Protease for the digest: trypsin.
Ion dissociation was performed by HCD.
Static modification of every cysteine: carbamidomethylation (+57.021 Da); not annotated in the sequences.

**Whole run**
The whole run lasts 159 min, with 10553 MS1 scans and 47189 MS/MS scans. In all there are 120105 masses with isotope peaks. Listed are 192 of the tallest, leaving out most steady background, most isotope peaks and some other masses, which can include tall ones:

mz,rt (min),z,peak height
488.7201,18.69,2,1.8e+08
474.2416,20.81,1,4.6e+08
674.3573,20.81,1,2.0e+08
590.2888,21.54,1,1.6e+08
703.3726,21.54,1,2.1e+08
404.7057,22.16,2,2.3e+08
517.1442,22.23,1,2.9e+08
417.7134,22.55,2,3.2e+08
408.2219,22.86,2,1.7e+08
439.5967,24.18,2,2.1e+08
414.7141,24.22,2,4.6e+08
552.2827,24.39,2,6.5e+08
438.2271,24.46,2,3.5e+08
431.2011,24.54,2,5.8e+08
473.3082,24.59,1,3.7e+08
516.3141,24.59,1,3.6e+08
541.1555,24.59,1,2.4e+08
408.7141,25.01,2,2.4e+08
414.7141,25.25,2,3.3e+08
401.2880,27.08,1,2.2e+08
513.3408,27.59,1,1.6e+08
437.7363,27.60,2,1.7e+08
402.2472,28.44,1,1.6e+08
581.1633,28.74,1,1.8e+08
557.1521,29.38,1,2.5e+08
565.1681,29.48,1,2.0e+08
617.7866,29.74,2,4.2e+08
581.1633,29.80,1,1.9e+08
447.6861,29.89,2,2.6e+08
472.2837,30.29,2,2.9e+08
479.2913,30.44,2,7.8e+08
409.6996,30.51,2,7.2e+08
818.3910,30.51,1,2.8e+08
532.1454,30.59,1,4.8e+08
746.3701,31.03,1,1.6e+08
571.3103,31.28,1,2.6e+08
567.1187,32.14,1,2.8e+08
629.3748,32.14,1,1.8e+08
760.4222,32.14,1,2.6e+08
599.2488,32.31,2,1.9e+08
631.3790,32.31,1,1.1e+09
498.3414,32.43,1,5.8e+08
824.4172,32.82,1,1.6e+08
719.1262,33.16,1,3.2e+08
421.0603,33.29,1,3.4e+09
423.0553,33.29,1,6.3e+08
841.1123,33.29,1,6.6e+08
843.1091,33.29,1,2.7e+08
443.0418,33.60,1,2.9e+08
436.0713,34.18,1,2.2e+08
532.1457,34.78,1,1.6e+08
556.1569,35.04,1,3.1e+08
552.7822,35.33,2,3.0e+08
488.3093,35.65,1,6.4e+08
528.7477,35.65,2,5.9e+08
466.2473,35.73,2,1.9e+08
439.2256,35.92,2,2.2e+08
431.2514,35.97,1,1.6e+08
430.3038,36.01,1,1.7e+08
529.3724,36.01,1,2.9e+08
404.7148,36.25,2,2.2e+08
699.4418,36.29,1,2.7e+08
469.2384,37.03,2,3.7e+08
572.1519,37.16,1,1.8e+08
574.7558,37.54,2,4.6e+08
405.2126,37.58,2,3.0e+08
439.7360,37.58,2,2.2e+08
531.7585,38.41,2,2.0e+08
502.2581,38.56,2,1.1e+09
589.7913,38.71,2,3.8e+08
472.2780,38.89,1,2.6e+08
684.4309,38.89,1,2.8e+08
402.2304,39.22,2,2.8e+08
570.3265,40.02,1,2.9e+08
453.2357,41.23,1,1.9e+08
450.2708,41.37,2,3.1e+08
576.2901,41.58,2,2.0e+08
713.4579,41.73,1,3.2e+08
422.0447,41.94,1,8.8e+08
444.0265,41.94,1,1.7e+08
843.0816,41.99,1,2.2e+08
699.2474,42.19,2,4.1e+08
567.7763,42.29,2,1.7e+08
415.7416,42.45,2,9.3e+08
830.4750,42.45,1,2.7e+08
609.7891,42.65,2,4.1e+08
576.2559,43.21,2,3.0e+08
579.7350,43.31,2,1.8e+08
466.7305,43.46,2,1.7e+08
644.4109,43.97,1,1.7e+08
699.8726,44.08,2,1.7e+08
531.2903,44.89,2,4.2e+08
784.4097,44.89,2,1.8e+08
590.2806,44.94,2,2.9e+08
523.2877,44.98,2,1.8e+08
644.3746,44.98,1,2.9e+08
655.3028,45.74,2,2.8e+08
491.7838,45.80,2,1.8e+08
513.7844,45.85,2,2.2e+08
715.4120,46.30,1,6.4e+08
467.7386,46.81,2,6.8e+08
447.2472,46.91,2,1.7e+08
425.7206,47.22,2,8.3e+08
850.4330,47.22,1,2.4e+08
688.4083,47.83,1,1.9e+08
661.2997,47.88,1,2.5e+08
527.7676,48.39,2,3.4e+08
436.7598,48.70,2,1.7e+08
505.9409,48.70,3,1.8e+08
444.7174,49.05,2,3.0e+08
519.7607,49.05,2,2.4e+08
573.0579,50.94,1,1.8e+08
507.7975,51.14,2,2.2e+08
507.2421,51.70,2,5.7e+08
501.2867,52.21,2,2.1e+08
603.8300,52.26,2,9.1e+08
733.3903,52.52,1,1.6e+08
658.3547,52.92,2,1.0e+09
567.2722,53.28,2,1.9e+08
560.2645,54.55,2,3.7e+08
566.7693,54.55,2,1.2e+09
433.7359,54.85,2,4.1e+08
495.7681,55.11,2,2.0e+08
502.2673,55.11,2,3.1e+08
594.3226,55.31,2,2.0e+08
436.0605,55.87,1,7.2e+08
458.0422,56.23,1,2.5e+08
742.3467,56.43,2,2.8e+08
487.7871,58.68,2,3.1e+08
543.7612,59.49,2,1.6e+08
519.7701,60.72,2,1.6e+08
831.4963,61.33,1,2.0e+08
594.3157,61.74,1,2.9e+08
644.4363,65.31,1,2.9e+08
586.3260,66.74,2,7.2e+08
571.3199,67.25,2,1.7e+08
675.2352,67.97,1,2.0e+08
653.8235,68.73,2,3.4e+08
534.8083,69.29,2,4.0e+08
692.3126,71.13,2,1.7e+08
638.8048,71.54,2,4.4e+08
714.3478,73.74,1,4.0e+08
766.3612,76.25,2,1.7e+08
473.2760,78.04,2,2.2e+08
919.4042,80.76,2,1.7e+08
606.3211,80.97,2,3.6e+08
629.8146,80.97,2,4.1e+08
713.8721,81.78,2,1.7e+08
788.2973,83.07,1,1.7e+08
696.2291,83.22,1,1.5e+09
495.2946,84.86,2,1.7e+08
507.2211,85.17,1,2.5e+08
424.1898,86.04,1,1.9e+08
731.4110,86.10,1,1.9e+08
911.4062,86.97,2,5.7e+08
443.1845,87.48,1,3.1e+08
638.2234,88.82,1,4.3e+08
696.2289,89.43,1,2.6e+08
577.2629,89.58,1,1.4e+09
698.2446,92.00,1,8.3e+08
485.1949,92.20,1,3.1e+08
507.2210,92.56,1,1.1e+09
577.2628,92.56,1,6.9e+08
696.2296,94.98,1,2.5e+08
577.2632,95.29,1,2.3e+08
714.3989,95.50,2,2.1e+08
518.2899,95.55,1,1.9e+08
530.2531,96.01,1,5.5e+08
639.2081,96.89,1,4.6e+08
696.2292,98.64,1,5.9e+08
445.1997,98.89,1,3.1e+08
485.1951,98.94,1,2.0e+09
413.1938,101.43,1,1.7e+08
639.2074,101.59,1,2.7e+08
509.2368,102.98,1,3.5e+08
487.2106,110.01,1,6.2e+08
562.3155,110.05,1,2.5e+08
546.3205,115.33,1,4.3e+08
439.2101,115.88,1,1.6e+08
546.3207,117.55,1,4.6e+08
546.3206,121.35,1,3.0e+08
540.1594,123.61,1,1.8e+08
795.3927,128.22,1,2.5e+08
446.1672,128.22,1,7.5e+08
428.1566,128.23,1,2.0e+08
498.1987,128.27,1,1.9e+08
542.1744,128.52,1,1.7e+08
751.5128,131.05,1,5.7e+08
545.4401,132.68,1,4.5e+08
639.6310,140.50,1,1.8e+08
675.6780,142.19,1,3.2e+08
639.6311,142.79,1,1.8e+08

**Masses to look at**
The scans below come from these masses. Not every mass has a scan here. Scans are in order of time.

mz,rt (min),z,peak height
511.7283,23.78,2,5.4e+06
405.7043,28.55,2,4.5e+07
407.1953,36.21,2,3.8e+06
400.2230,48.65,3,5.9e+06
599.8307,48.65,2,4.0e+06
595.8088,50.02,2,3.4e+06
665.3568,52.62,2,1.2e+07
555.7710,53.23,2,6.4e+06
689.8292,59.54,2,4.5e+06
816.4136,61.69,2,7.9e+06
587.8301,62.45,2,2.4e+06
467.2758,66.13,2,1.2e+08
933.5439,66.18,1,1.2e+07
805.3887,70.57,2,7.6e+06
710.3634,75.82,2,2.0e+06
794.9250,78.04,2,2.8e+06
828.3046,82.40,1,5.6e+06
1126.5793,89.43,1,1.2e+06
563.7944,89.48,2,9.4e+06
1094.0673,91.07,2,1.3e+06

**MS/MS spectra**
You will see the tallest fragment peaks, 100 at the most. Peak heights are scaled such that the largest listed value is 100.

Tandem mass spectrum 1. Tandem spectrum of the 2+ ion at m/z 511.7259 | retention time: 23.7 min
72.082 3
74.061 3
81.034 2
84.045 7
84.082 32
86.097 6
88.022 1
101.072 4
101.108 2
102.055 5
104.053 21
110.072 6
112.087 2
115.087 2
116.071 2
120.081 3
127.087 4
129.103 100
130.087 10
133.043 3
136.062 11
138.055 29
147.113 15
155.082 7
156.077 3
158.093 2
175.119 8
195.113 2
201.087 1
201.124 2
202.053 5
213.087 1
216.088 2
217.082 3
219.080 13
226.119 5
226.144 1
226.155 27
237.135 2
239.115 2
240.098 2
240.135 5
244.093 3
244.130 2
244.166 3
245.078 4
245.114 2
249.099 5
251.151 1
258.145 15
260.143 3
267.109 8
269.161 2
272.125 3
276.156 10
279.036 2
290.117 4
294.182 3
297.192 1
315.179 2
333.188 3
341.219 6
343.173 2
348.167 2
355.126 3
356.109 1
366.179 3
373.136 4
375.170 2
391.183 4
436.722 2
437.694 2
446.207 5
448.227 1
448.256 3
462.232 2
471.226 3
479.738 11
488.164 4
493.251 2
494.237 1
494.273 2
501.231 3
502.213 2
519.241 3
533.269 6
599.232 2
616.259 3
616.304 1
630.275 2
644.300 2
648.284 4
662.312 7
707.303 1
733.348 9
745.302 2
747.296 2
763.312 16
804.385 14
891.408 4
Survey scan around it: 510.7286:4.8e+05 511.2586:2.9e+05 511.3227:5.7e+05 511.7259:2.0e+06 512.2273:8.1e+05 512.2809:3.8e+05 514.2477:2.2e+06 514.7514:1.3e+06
Candidates: {"MKDEQDEK": 0.98}
Annotation:
84.05,immonium E-H2O
84.08,immonium K-NH3
101.07,immonium Q
101.11,immonium K
102.06,immonium E
104.05,immonium M
129.10,y1-H2O+
130.09,y1-NH3+
147.11,y1+
258.15,y2-H2O+
260.14,b2+
276.16,y2+
355.13,int. DEQ-H2O
373.14,int. DEQ
375.17,b3+
391.18,y3+
437.69,y7-NH3++
446.21,y7++
488.16,int. DEQD
501.23,y4-H2O+
502.21,y4-NH3+
519.24,y4+
630.28,y5-H2O+
648.28,y5+
745.30,y6-H2O+
747.30,b6+
763.31,y6+
891.41,y7+

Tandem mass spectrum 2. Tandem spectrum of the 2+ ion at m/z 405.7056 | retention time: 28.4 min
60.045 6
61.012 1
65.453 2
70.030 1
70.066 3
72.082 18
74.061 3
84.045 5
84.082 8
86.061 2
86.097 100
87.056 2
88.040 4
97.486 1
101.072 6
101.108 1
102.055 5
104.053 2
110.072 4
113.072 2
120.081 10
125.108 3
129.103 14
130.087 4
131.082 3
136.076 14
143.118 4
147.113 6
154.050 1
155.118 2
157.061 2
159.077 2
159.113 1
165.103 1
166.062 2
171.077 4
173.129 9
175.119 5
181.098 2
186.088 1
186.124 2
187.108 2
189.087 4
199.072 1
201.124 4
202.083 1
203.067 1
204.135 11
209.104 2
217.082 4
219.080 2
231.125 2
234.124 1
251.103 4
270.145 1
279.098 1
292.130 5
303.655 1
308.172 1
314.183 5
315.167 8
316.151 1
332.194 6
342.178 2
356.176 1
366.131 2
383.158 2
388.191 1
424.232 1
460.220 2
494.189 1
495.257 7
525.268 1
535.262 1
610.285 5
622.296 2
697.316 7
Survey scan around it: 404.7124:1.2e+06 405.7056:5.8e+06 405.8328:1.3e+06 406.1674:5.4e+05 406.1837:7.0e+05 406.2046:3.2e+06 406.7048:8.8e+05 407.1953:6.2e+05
Candidates: {"SIDYNAK": 0.45}
Annotation:
60.05,a1+
84.08,immonium K-NH3
86.10,immonium L/I
87.06,immonium N
88.04,immonium D
101.11,immonium K
129.10,y1-H2O+
130.09,y1-NH3+
136.08,immonium Y
147.11,y1+
173.13,a2+
186.09,int. NA
201.12,b2+
251.10,int. DY-CO
279.10,int. DY
314.18,y3-H2O+
315.17,y3-NH3+
316.15,b3+
332.19,y3+
495.26,y4+
610.29,y5+

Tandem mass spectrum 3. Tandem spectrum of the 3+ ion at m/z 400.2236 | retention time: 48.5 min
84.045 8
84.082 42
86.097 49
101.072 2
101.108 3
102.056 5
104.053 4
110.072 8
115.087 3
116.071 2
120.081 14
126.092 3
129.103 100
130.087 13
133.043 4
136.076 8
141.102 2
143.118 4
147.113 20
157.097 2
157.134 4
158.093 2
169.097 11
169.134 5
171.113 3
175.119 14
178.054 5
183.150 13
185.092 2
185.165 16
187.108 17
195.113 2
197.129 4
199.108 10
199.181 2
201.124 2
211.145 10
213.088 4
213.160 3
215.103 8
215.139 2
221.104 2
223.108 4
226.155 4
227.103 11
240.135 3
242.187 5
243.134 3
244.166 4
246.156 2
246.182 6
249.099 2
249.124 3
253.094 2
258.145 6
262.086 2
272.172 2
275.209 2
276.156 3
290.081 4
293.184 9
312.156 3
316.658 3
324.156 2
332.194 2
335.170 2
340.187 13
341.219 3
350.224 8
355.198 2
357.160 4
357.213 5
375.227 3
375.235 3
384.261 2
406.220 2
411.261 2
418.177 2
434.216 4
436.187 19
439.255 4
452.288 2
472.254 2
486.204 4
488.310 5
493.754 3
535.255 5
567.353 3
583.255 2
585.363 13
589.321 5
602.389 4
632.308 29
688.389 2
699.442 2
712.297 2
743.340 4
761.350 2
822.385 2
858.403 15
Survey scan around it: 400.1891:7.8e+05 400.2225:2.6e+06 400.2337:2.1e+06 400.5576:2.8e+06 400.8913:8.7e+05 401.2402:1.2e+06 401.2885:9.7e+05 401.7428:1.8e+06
Candidates: {"VLKPEPVCEK": 0.99}
Annotation:
84.05,immonium E-H2O
84.08,immonium K-NH3
86.10,immonium L/I
101.11,immonium K
102.06,immonium E
129.10,y1-H2O+
130.09,y1-NH3+
133.04,immonium C(cam)
147.11,y1+
185.17,a2+
211.15,b4-NH3++
213.16,b2+
258.15,y2-H2O+
276.16,y2+
316.66,y5++
324.16,int. PEP
355.20,int. KPE
357.16,int. PVC
418.18,y3-H2O+
436.19,y3+
486.20,int. EPVC
493.75,y8++
535.26,y4+
567.35,b5+
583.26,int. PEPVC
632.31,y5+
712.30,int. PEPVCE
743.34,y6-H2O+
761.35,y6+
858.40,y7+

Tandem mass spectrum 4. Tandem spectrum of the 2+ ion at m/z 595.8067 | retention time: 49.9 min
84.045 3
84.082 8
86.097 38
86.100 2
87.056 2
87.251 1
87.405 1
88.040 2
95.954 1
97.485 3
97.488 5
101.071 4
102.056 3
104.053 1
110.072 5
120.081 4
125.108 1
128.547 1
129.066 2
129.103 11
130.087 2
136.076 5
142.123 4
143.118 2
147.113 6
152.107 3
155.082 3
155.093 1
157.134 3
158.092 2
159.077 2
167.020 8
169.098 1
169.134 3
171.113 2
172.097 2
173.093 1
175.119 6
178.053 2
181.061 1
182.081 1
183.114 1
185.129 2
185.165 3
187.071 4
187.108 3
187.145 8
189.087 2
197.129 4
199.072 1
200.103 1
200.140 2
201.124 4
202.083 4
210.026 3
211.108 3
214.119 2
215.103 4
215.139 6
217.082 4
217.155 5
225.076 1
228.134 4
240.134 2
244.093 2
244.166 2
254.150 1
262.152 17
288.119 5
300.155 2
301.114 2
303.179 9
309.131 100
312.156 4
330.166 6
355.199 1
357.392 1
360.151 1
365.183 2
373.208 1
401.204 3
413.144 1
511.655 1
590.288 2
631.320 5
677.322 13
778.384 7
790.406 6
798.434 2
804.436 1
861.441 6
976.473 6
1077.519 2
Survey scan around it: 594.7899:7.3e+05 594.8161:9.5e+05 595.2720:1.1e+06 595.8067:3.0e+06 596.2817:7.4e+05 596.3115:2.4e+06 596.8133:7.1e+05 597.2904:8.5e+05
Candidates: {"LTDAISNVDSR": 0.99}
Annotation:
86.10,immonium L/I
87.06,immonium N
88.04,immonium D
158.09,y1-NH3+
175.12,y1+
187.15,a2+
197.13,b2-H2O+
215.14,b2+
262.15,y2+
288.12,int. TDA
300.16,int. DAI
312.16,b3-H2O+
330.17,b3+
360.15,y3-NH3+
373.21,a4+
401.20,b4+
590.29,y5+
677.32,y6+
790.41,y7+
861.44,y8+
976.47,y9+
1077.52,y10+

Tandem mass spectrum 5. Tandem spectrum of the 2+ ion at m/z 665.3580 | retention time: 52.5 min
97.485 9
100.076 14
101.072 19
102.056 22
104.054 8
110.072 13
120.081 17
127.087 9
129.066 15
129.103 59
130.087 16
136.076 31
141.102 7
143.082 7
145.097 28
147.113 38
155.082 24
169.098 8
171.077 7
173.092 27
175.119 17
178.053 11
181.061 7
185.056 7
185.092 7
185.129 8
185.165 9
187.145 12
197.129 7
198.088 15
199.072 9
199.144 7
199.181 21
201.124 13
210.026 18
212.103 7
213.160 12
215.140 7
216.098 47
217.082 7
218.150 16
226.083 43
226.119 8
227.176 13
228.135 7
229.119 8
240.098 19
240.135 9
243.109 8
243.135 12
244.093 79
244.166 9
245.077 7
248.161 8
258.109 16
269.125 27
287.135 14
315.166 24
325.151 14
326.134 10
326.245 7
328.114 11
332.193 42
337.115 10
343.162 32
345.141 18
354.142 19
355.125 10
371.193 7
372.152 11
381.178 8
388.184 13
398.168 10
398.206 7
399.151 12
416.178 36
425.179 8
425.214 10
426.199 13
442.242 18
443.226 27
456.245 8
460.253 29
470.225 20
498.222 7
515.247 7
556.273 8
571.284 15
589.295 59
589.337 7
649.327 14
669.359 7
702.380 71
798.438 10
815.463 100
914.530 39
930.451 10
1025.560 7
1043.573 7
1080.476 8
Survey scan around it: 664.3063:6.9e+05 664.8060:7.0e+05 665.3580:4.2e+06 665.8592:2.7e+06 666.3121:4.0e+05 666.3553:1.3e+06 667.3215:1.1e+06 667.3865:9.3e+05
Candidates: {"ATNEVLLEQNAK": 0.99}
Annotation:
101.07,immonium Q
102.06,immonium E
129.10,y1-H2O+
130.09,y1-NH3+
145.10,a2+
147.11,y1+
155.08,b2-H2O+
173.09,b2+
185.17,int. VL-CO
198.09,int. TN-H2O
199.18,int. LL-CO
201.12,y2-NH3+
213.16,int. VL
215.14,int. LE-CO
216.10,int. TN
218.15,y2+
226.08,int. NE-H2O
227.18,int. LL
229.12,int. EV
240.10,int. EQ-H2O
243.11,int. QN
243.14,int. LE
244.09,int. NE
258.11,int. EQ
269.13,b3-H2O+
287.14,b3+
315.17,y3-NH3+
325.15,int. NEV-H2O
326.25,int. VLL
332.19,y3+
343.16,int. NEV
345.14,int. TNE
354.14,int. EQN-H2O
371.19,int. LEQ
372.15,int. EQN
388.18,a4+
398.17,b4-H2O+
399.15,b4-NH3+
416.18,b4+
442.24,y4-H2O+
443.23,y4-NH3+
456.25,int. NEVL
460.25,y4+
498.22,b5-NH3+
515.25,b5+
571.28,y5-H2O+
589.30,y5+
702.38,y6+
798.44,y7-NH3+
815.46,y7+
914.53,y8+
1025.56,y9-H2O+
1043.57,y9+

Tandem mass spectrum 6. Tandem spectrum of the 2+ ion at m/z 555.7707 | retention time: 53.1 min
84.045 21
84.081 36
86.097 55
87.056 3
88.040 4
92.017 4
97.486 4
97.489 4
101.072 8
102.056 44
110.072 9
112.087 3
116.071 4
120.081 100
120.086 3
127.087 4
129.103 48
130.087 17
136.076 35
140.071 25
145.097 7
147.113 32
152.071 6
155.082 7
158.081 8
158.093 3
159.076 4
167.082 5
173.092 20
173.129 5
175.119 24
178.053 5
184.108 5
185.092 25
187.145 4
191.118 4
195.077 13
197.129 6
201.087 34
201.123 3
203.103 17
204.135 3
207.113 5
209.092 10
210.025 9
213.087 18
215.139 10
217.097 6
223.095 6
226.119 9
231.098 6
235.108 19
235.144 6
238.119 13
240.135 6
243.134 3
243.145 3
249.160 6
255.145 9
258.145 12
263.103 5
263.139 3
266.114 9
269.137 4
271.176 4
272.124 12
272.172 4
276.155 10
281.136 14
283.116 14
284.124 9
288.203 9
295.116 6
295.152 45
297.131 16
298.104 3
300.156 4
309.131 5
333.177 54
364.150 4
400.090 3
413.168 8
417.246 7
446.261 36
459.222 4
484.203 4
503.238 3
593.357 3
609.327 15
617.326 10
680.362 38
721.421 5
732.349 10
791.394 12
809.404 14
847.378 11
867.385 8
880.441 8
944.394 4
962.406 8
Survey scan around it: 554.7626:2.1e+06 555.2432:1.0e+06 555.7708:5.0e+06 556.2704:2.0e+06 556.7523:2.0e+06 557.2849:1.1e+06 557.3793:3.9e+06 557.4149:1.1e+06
Candidates: none found

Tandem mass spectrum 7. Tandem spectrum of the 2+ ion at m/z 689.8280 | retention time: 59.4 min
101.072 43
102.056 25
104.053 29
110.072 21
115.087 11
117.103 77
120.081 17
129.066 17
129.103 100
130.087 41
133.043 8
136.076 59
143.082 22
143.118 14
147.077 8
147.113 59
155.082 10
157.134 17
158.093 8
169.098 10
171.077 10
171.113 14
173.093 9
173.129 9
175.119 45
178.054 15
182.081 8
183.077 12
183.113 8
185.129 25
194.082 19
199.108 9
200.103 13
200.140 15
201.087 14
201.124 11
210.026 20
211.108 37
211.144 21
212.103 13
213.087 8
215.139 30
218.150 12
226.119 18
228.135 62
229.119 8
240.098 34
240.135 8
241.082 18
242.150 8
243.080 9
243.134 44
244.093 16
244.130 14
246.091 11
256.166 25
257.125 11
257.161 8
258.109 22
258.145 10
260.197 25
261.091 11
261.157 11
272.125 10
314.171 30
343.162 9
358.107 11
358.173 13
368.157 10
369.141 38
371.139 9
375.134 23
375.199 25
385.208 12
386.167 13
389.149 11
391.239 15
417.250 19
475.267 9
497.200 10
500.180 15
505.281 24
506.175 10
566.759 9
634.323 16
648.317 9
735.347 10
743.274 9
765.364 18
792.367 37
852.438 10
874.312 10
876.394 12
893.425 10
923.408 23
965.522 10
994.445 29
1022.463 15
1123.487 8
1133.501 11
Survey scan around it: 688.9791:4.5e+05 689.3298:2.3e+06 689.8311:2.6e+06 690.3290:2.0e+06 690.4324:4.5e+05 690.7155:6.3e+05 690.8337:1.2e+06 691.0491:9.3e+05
Candidates: {"AALEAMGSCLNNK": 0.99}
Annotation:
102.06,immonium E
104.05,immonium M
115.09,a2+
129.10,y1-H2O+
130.09,y1-NH3+
133.04,immonium C(cam)
143.08,b2+
147.11,y1+
244.13,y2-NH3+
256.17,b3+
261.16,y2+
358.17,y3-NH3+
375.20,y3+
385.21,b4+
648.32,y5+
735.35,y6+
792.37,y7+
923.41,y8+
994.45,y9+
1123.49,y10+

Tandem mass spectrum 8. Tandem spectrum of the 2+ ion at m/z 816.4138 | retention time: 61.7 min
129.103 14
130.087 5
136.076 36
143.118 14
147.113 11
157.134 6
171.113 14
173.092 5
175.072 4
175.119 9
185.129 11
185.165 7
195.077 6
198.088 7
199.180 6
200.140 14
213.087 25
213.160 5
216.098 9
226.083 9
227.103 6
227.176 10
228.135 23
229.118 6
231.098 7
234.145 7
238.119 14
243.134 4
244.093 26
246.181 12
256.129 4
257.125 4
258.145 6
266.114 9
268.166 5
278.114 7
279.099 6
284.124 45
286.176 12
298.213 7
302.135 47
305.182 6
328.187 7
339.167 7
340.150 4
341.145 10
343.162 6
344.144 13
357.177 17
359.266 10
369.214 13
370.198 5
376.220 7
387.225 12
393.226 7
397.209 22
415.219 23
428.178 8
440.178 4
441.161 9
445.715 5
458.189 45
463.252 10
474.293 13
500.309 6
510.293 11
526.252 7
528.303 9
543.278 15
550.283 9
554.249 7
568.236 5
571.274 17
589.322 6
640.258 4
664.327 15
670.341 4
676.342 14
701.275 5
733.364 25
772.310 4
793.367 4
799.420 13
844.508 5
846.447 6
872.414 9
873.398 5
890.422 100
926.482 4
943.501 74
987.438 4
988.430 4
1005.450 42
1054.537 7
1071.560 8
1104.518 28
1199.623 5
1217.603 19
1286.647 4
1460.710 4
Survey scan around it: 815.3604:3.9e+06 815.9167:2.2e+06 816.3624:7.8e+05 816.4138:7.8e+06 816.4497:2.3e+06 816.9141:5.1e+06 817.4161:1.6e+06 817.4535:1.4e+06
Candidates: {"ETALLVDPENSSSAAK": 0.99}
Annotation:
129.10,y1-H2O+
130.09,y1-NH3+
147.11,y1+
200.14,y2-H2O+
213.09,b2-H2O+
231.10,b2+
268.17,int. TAL-H2O
284.12,b3-H2O+
286.18,int. TAL
298.21,int. ALL
302.14,b3+
328.19,int. LVD
341.15,int. PEN
376.22,y4+
387.23,a4+
397.21,b4-H2O+
415.22,b4+
428.18,int. PENS
445.72,y9++
463.25,y5+
500.31,a5+
510.29,b5-H2O+
528.30,b5+
550.28,y6+
664.33,y7+
793.37,y8+
872.41,y9-H2O+
873.40,y9-NH3+
890.42,y9+
987.44,y10-H2O+
988.43,y10-NH3+
1005.45,y10+
1104.52,y11+
1217.60,y12+

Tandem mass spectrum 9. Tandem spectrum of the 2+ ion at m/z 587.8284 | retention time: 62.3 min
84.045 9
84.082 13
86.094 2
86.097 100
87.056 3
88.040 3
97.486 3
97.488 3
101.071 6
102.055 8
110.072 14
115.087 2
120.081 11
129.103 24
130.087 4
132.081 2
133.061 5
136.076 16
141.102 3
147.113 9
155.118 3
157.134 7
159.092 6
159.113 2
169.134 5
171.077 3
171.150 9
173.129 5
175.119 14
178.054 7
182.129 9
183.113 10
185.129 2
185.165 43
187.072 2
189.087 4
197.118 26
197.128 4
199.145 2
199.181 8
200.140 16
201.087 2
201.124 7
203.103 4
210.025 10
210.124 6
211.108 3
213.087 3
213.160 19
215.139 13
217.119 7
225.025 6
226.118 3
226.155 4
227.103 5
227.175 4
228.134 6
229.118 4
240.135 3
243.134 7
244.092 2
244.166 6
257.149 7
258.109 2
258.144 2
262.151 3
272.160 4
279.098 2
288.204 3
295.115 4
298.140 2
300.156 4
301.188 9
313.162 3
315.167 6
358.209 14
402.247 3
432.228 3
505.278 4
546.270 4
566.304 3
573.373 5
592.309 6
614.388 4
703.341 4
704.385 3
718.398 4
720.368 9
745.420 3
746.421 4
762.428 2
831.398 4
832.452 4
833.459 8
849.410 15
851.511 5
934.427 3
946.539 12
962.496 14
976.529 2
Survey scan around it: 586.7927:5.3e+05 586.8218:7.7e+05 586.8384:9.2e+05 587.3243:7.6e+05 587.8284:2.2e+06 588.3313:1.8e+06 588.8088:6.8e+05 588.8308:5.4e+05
Candidates: {"VIIEQSFGGPK": 0.99}
Annotation:
84.05,immonium E-H2O
84.08,immonium K-NH3
86.10,immonium L/I
101.07,immonium Q
102.06,immonium E
120.08,immonium F
129.10,y1-H2O+
130.09,y1-NH3+
147.11,y1+
185.17,a2+
213.16,b2+
226.16,y2-H2O+
244.17,y2+
301.19,y3+
358.21,y4+
505.28,y5+
592.31,y6+
703.34,y7-NH3+
720.37,y7+
831.40,y8-H2O+
849.41,y8+
962.50,y9+

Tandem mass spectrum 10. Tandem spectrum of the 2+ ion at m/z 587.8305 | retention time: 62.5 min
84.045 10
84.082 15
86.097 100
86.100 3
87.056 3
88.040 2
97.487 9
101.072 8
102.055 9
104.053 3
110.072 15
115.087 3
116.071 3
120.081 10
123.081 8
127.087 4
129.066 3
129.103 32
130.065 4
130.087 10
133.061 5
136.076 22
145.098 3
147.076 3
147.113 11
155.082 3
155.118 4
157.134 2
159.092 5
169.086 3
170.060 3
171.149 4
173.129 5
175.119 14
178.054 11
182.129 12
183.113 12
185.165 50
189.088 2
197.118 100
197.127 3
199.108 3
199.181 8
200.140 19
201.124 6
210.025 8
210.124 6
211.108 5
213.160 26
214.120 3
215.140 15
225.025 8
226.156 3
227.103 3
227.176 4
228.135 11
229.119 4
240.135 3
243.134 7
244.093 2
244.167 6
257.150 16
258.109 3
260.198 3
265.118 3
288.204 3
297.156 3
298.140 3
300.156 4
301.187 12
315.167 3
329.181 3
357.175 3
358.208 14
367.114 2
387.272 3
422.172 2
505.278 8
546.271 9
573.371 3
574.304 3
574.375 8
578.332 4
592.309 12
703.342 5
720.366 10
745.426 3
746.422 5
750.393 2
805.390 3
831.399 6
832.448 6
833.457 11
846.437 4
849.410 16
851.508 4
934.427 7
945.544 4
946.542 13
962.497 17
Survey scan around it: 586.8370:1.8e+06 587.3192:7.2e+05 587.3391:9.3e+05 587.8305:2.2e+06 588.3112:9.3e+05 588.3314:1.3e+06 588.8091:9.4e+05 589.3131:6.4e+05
The same precursor as scan 9 and at about the same time. The peaks in common include scan 9's y2+, y3+, y4+, y5+, y6+, y7+, y8+ and y9+.
Candidates: {"VIIEQSFGGPK": 0.99}
Annotation:
84.05,immonium E-H2O
84.08,immonium K-NH3
86.10,immonium L/I
101.07,immonium Q
102.06,immonium E
120.08,immonium F
129.10,y1-H2O+
130.09,y1-NH3+
147.11,y1+
185.17,a2+
213.16,b2+
226.16,y2-H2O+
244.17,y2+
301.19,y3+
358.21,y4+
505.28,y5+
574.30,y6-H2O+
592.31,y6+
703.34,y7-NH3+
720.37,y7+
831.40,y8-H2O+
849.41,y8+
962.50,y9+

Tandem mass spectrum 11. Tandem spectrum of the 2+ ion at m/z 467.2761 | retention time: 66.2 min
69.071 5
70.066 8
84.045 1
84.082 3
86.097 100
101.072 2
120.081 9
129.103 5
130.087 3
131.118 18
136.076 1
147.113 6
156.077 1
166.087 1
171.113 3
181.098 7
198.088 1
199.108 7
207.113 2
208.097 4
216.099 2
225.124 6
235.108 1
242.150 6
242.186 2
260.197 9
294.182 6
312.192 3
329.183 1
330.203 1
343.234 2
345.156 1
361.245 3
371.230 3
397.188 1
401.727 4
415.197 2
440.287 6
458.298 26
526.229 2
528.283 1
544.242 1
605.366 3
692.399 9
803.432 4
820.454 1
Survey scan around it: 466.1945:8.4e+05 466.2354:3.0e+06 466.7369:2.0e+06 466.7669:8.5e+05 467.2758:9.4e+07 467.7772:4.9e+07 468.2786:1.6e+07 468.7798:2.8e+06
Candidates: {"IQSFPTLK": 0.99}
Annotation:
70.07,immonium P
84.05,immonium Q-NH3
84.08,immonium K-NH3
86.10,immonium L/I
101.07,immonium Q
120.08,immonium F
129.10,y1-H2O+
130.09,y1-NH3+
147.11,y1+
171.11,int. PT-CO
181.10,int. PT-H2O
198.09,int. QS-H2O
199.11,int. PT
207.11,int. SF-CO
216.10,int. QS
225.12,b2-NH3+
235.11,int. SF
242.15,b2+
242.19,y2-H2O+
260.20,y2+
294.18,y5-H2O++
312.19,int. PTL
329.18,b3+
343.23,y3-H2O+
361.25,y3+
401.73,y7-H2O++
440.29,y4-H2O+
458.30,y4+
605.37,y5+
692.40,y6+
803.43,y7-NH3+
820.45,y7+

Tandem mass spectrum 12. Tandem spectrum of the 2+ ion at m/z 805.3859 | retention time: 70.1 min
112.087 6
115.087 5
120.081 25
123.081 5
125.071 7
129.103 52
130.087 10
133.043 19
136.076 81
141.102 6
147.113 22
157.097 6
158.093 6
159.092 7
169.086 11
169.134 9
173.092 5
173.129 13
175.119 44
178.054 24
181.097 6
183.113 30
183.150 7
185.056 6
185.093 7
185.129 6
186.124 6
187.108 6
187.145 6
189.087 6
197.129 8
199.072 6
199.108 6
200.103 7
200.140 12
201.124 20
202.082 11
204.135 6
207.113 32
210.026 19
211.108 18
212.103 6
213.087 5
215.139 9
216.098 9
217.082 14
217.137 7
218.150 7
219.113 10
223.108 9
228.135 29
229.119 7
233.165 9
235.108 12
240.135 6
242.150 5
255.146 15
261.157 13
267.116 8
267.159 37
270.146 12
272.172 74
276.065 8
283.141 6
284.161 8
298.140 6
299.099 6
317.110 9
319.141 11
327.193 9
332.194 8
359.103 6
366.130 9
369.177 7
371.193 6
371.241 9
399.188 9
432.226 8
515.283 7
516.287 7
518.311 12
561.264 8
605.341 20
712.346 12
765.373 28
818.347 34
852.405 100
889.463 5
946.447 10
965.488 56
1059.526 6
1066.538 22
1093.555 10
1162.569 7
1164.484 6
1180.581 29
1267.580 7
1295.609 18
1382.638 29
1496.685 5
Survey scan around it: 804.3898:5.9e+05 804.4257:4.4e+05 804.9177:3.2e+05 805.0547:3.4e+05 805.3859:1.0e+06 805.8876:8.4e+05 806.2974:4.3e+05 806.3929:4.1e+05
Candidates: {"LNSDNTLSCSFVPR": 0.99}
Annotation:
112.09,immonium R-NH3
120.08,immonium F
133.04,immonium C(cam)
158.09,y1-NH3+
175.12,y1+
200.14,a2+
211.11,b2-NH3+
228.14,b2+
255.15,y2-NH3+
272.17,y2+
298.14,b3-NH3+
299.10,int. NSD-H2O
317.11,int. NSD
371.24,y3+
518.31,y4+
605.34,y5+
765.37,y6+
852.41,y7+
965.49,y8+
1066.54,y9+
1162.57,y10-H2O+
1180.58,y10+
1295.61,y11+
1382.64,y12+
1496.69,y13+

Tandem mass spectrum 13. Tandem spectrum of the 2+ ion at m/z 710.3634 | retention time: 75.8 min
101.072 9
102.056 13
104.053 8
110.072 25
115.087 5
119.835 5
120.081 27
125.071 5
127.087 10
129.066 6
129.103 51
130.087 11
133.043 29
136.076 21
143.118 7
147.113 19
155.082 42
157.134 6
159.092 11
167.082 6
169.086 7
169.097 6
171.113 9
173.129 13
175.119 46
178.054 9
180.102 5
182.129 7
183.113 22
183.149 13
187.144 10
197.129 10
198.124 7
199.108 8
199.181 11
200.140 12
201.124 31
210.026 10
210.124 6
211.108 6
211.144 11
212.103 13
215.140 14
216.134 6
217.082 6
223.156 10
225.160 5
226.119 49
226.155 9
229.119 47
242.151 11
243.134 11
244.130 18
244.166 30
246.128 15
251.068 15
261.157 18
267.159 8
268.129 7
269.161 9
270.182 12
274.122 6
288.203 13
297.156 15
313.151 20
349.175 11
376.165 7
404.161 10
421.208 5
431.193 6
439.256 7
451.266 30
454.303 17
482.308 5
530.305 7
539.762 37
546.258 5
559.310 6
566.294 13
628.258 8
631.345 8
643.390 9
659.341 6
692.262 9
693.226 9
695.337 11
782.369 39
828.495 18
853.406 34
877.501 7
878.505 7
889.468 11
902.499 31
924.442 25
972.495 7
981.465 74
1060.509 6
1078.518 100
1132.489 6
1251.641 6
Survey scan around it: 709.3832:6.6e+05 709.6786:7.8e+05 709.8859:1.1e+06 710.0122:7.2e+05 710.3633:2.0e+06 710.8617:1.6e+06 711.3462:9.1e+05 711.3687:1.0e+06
Candidates: {"IDIPGAASEDYIR": 0.99}
Annotation:
102.06,immonium E
136.08,immonium Y
175.12,y1+
201.12,a2+
211.11,b2-H2O+
226.12,int. PGA
229.12,b2+
288.20,y2+
297.16,int. PGAA
439.26,b4+
451.27,y3+
539.76,y10++
566.29,y4+
695.34,y5+
782.37,y6+
853.41,y7+
924.44,y8+
981.47,y9+
1060.51,y10-H2O+
1078.52,y10+

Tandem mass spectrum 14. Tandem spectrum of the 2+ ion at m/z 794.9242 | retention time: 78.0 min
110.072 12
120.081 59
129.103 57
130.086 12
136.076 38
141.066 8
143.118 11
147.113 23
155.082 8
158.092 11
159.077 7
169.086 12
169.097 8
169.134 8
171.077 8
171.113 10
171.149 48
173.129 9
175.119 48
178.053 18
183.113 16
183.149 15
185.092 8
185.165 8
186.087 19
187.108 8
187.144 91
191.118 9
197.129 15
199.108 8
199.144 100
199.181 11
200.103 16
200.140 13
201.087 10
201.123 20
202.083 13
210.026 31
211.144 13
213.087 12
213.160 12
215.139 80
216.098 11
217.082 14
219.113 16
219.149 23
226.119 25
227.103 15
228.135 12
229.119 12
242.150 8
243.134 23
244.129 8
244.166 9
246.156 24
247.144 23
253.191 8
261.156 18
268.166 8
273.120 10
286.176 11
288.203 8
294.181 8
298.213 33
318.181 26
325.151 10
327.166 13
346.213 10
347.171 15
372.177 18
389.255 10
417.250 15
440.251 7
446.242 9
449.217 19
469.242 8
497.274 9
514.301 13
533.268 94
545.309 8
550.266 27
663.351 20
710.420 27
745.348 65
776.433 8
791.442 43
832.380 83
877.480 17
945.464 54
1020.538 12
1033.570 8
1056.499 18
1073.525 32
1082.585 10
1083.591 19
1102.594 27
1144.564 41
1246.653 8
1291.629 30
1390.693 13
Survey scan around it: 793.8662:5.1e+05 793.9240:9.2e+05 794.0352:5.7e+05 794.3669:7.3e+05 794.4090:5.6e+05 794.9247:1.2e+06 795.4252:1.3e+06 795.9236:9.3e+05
Candidates: {"TLANSPQTLLTGMNK": 0.99}
Annotation:
129.10,y1-H2O+
130.09,y1-NH3+
147.11,y1+
187.14,a2+
197.13,b2-H2O+
215.14,b2+
244.13,y2-NH3+
261.16,y2+
268.17,b3-H2O+
286.18,b3+
449.22,y4+
469.24,b5-H2O+
550.27,y5+
663.35,y6+
776.43,y7+
877.48,y8+
1102.59,y10+

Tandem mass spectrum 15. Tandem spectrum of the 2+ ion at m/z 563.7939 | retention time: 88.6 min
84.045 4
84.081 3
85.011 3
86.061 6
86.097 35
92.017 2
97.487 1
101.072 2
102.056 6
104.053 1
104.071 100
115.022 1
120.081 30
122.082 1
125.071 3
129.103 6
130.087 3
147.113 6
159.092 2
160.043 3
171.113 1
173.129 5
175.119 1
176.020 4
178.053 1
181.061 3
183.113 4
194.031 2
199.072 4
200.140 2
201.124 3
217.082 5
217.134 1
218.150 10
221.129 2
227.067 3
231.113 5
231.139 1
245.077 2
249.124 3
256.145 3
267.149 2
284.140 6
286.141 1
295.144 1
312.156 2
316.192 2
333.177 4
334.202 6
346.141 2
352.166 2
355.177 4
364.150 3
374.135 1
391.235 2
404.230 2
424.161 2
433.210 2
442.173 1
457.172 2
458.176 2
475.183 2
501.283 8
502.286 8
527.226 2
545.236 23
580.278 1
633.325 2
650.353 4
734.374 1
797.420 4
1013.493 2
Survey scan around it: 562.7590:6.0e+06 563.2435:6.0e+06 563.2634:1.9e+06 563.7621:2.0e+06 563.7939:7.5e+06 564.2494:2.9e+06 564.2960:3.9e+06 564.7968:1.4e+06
Candidates: {"ISEFFGIDAK": 0.95}
Annotation:
84.05,immonium E-H2O
84.08,immonium K-NH3
86.10,immonium L/I
102.06,immonium E
120.08,immonium F
129.10,y1-H2O+
130.09,y1-NH3+
147.11,y1+
173.13,a2+
183.11,b2-H2O+
200.14,y2-H2O+
201.12,b2+
218.15,y2+
286.14,int. GID
312.16,b3-H2O+
333.18,y3+
346.14,int. SEF-H2O
352.17,int. FFG
364.15,int. SEF
433.21,int. FGID
633.33,y6-NH3+
650.35,y6+
797.42,y7+
1013.49,y9+

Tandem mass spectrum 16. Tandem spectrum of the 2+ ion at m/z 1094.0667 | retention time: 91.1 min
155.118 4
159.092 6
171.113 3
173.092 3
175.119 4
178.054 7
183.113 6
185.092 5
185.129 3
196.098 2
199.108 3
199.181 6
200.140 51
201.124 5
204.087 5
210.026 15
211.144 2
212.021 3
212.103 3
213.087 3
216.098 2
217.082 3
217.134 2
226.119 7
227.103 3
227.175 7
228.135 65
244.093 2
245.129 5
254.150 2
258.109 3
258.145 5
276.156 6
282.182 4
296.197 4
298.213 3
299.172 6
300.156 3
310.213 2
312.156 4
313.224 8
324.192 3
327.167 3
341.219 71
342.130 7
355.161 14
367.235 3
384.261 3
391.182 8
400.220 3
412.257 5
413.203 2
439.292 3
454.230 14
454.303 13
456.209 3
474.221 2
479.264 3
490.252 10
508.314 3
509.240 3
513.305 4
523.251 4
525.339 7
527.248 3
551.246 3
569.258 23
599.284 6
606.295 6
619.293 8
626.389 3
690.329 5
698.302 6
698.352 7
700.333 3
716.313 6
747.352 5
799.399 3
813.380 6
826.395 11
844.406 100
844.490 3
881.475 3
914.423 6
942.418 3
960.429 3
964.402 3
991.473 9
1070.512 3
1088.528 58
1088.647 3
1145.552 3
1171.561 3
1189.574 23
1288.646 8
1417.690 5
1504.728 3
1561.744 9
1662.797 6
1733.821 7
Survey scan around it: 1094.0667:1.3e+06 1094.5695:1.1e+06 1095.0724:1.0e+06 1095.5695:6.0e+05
Candidates: {"NILIATGSEVTPFPGAEVDEK": 0.99}
Annotation:
171.11,int. TP-CO
173.09,int. AT
183.11,int. VT-H2O
185.13,int. IA
199.11,int. TP
199.18,int. IL-CO
200.14,a2+
201.12,int. VT
217.08,int. SE
217.13,int. PF-CO
226.12,int. PGA
227.18,int. IL
228.14,b2+
245.13,int. PF
258.11,int. GAE
258.15,y2-H2O+
276.16,y2+
298.21,int. LIA
300.16,int. AEV
313.22,a3+
324.19,b3-NH3+
341.22,b3+
355.16,int. PGAE
391.18,y3+
454.23,int. PGAEV
454.30,b4+
490.25,y4+
508.31,b5-NH3+
525.34,b5+
569.26,int. PGAEVD
599.28,int. PFPGAE
619.29,y5+
626.39,b6+
690.33,y6+
747.35,y7+
826.40,y8-H2O+
844.41,y8+
881.48,b9-H2O+
991.47,y9+
1070.51,y10-H2O+
1088.53,y10+
1171.56,y11-H2O+
1189.57,y11+
1288.65,y12+
1417.69,y13+
1504.73,y14+
1561.74,y15+
1662.80,y16+
1733.82,y17+

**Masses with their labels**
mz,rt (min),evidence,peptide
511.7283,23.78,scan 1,MKDEQDEK
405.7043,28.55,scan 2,SIDYNAK (only a guess)
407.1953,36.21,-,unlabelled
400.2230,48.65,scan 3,VLKPEPVCEK
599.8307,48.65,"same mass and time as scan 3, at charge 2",VLKPEPVCEK
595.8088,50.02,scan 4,LTDAISNVDSR
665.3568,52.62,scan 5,ATNEVLLEQNAK
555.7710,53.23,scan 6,unlabelled
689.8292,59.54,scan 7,AALEAMGSCLNNK
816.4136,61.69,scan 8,ETALLVDPENSSSAAK
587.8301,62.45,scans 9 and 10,VIIEQSFGGPK
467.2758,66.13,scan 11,IQSFPTLK
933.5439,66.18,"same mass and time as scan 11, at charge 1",IQSFPTLK
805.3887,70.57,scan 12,LNSDNTLSCSFVPR
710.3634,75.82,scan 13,IDIPGAASEDYIR
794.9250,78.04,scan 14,TLANSPQTLLTGMNK
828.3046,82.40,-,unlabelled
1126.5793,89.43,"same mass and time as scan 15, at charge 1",ISEFFGIDAK
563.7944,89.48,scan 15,ISEFFGIDAK
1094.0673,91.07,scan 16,NILIATGSEVTPFPGAEVDEK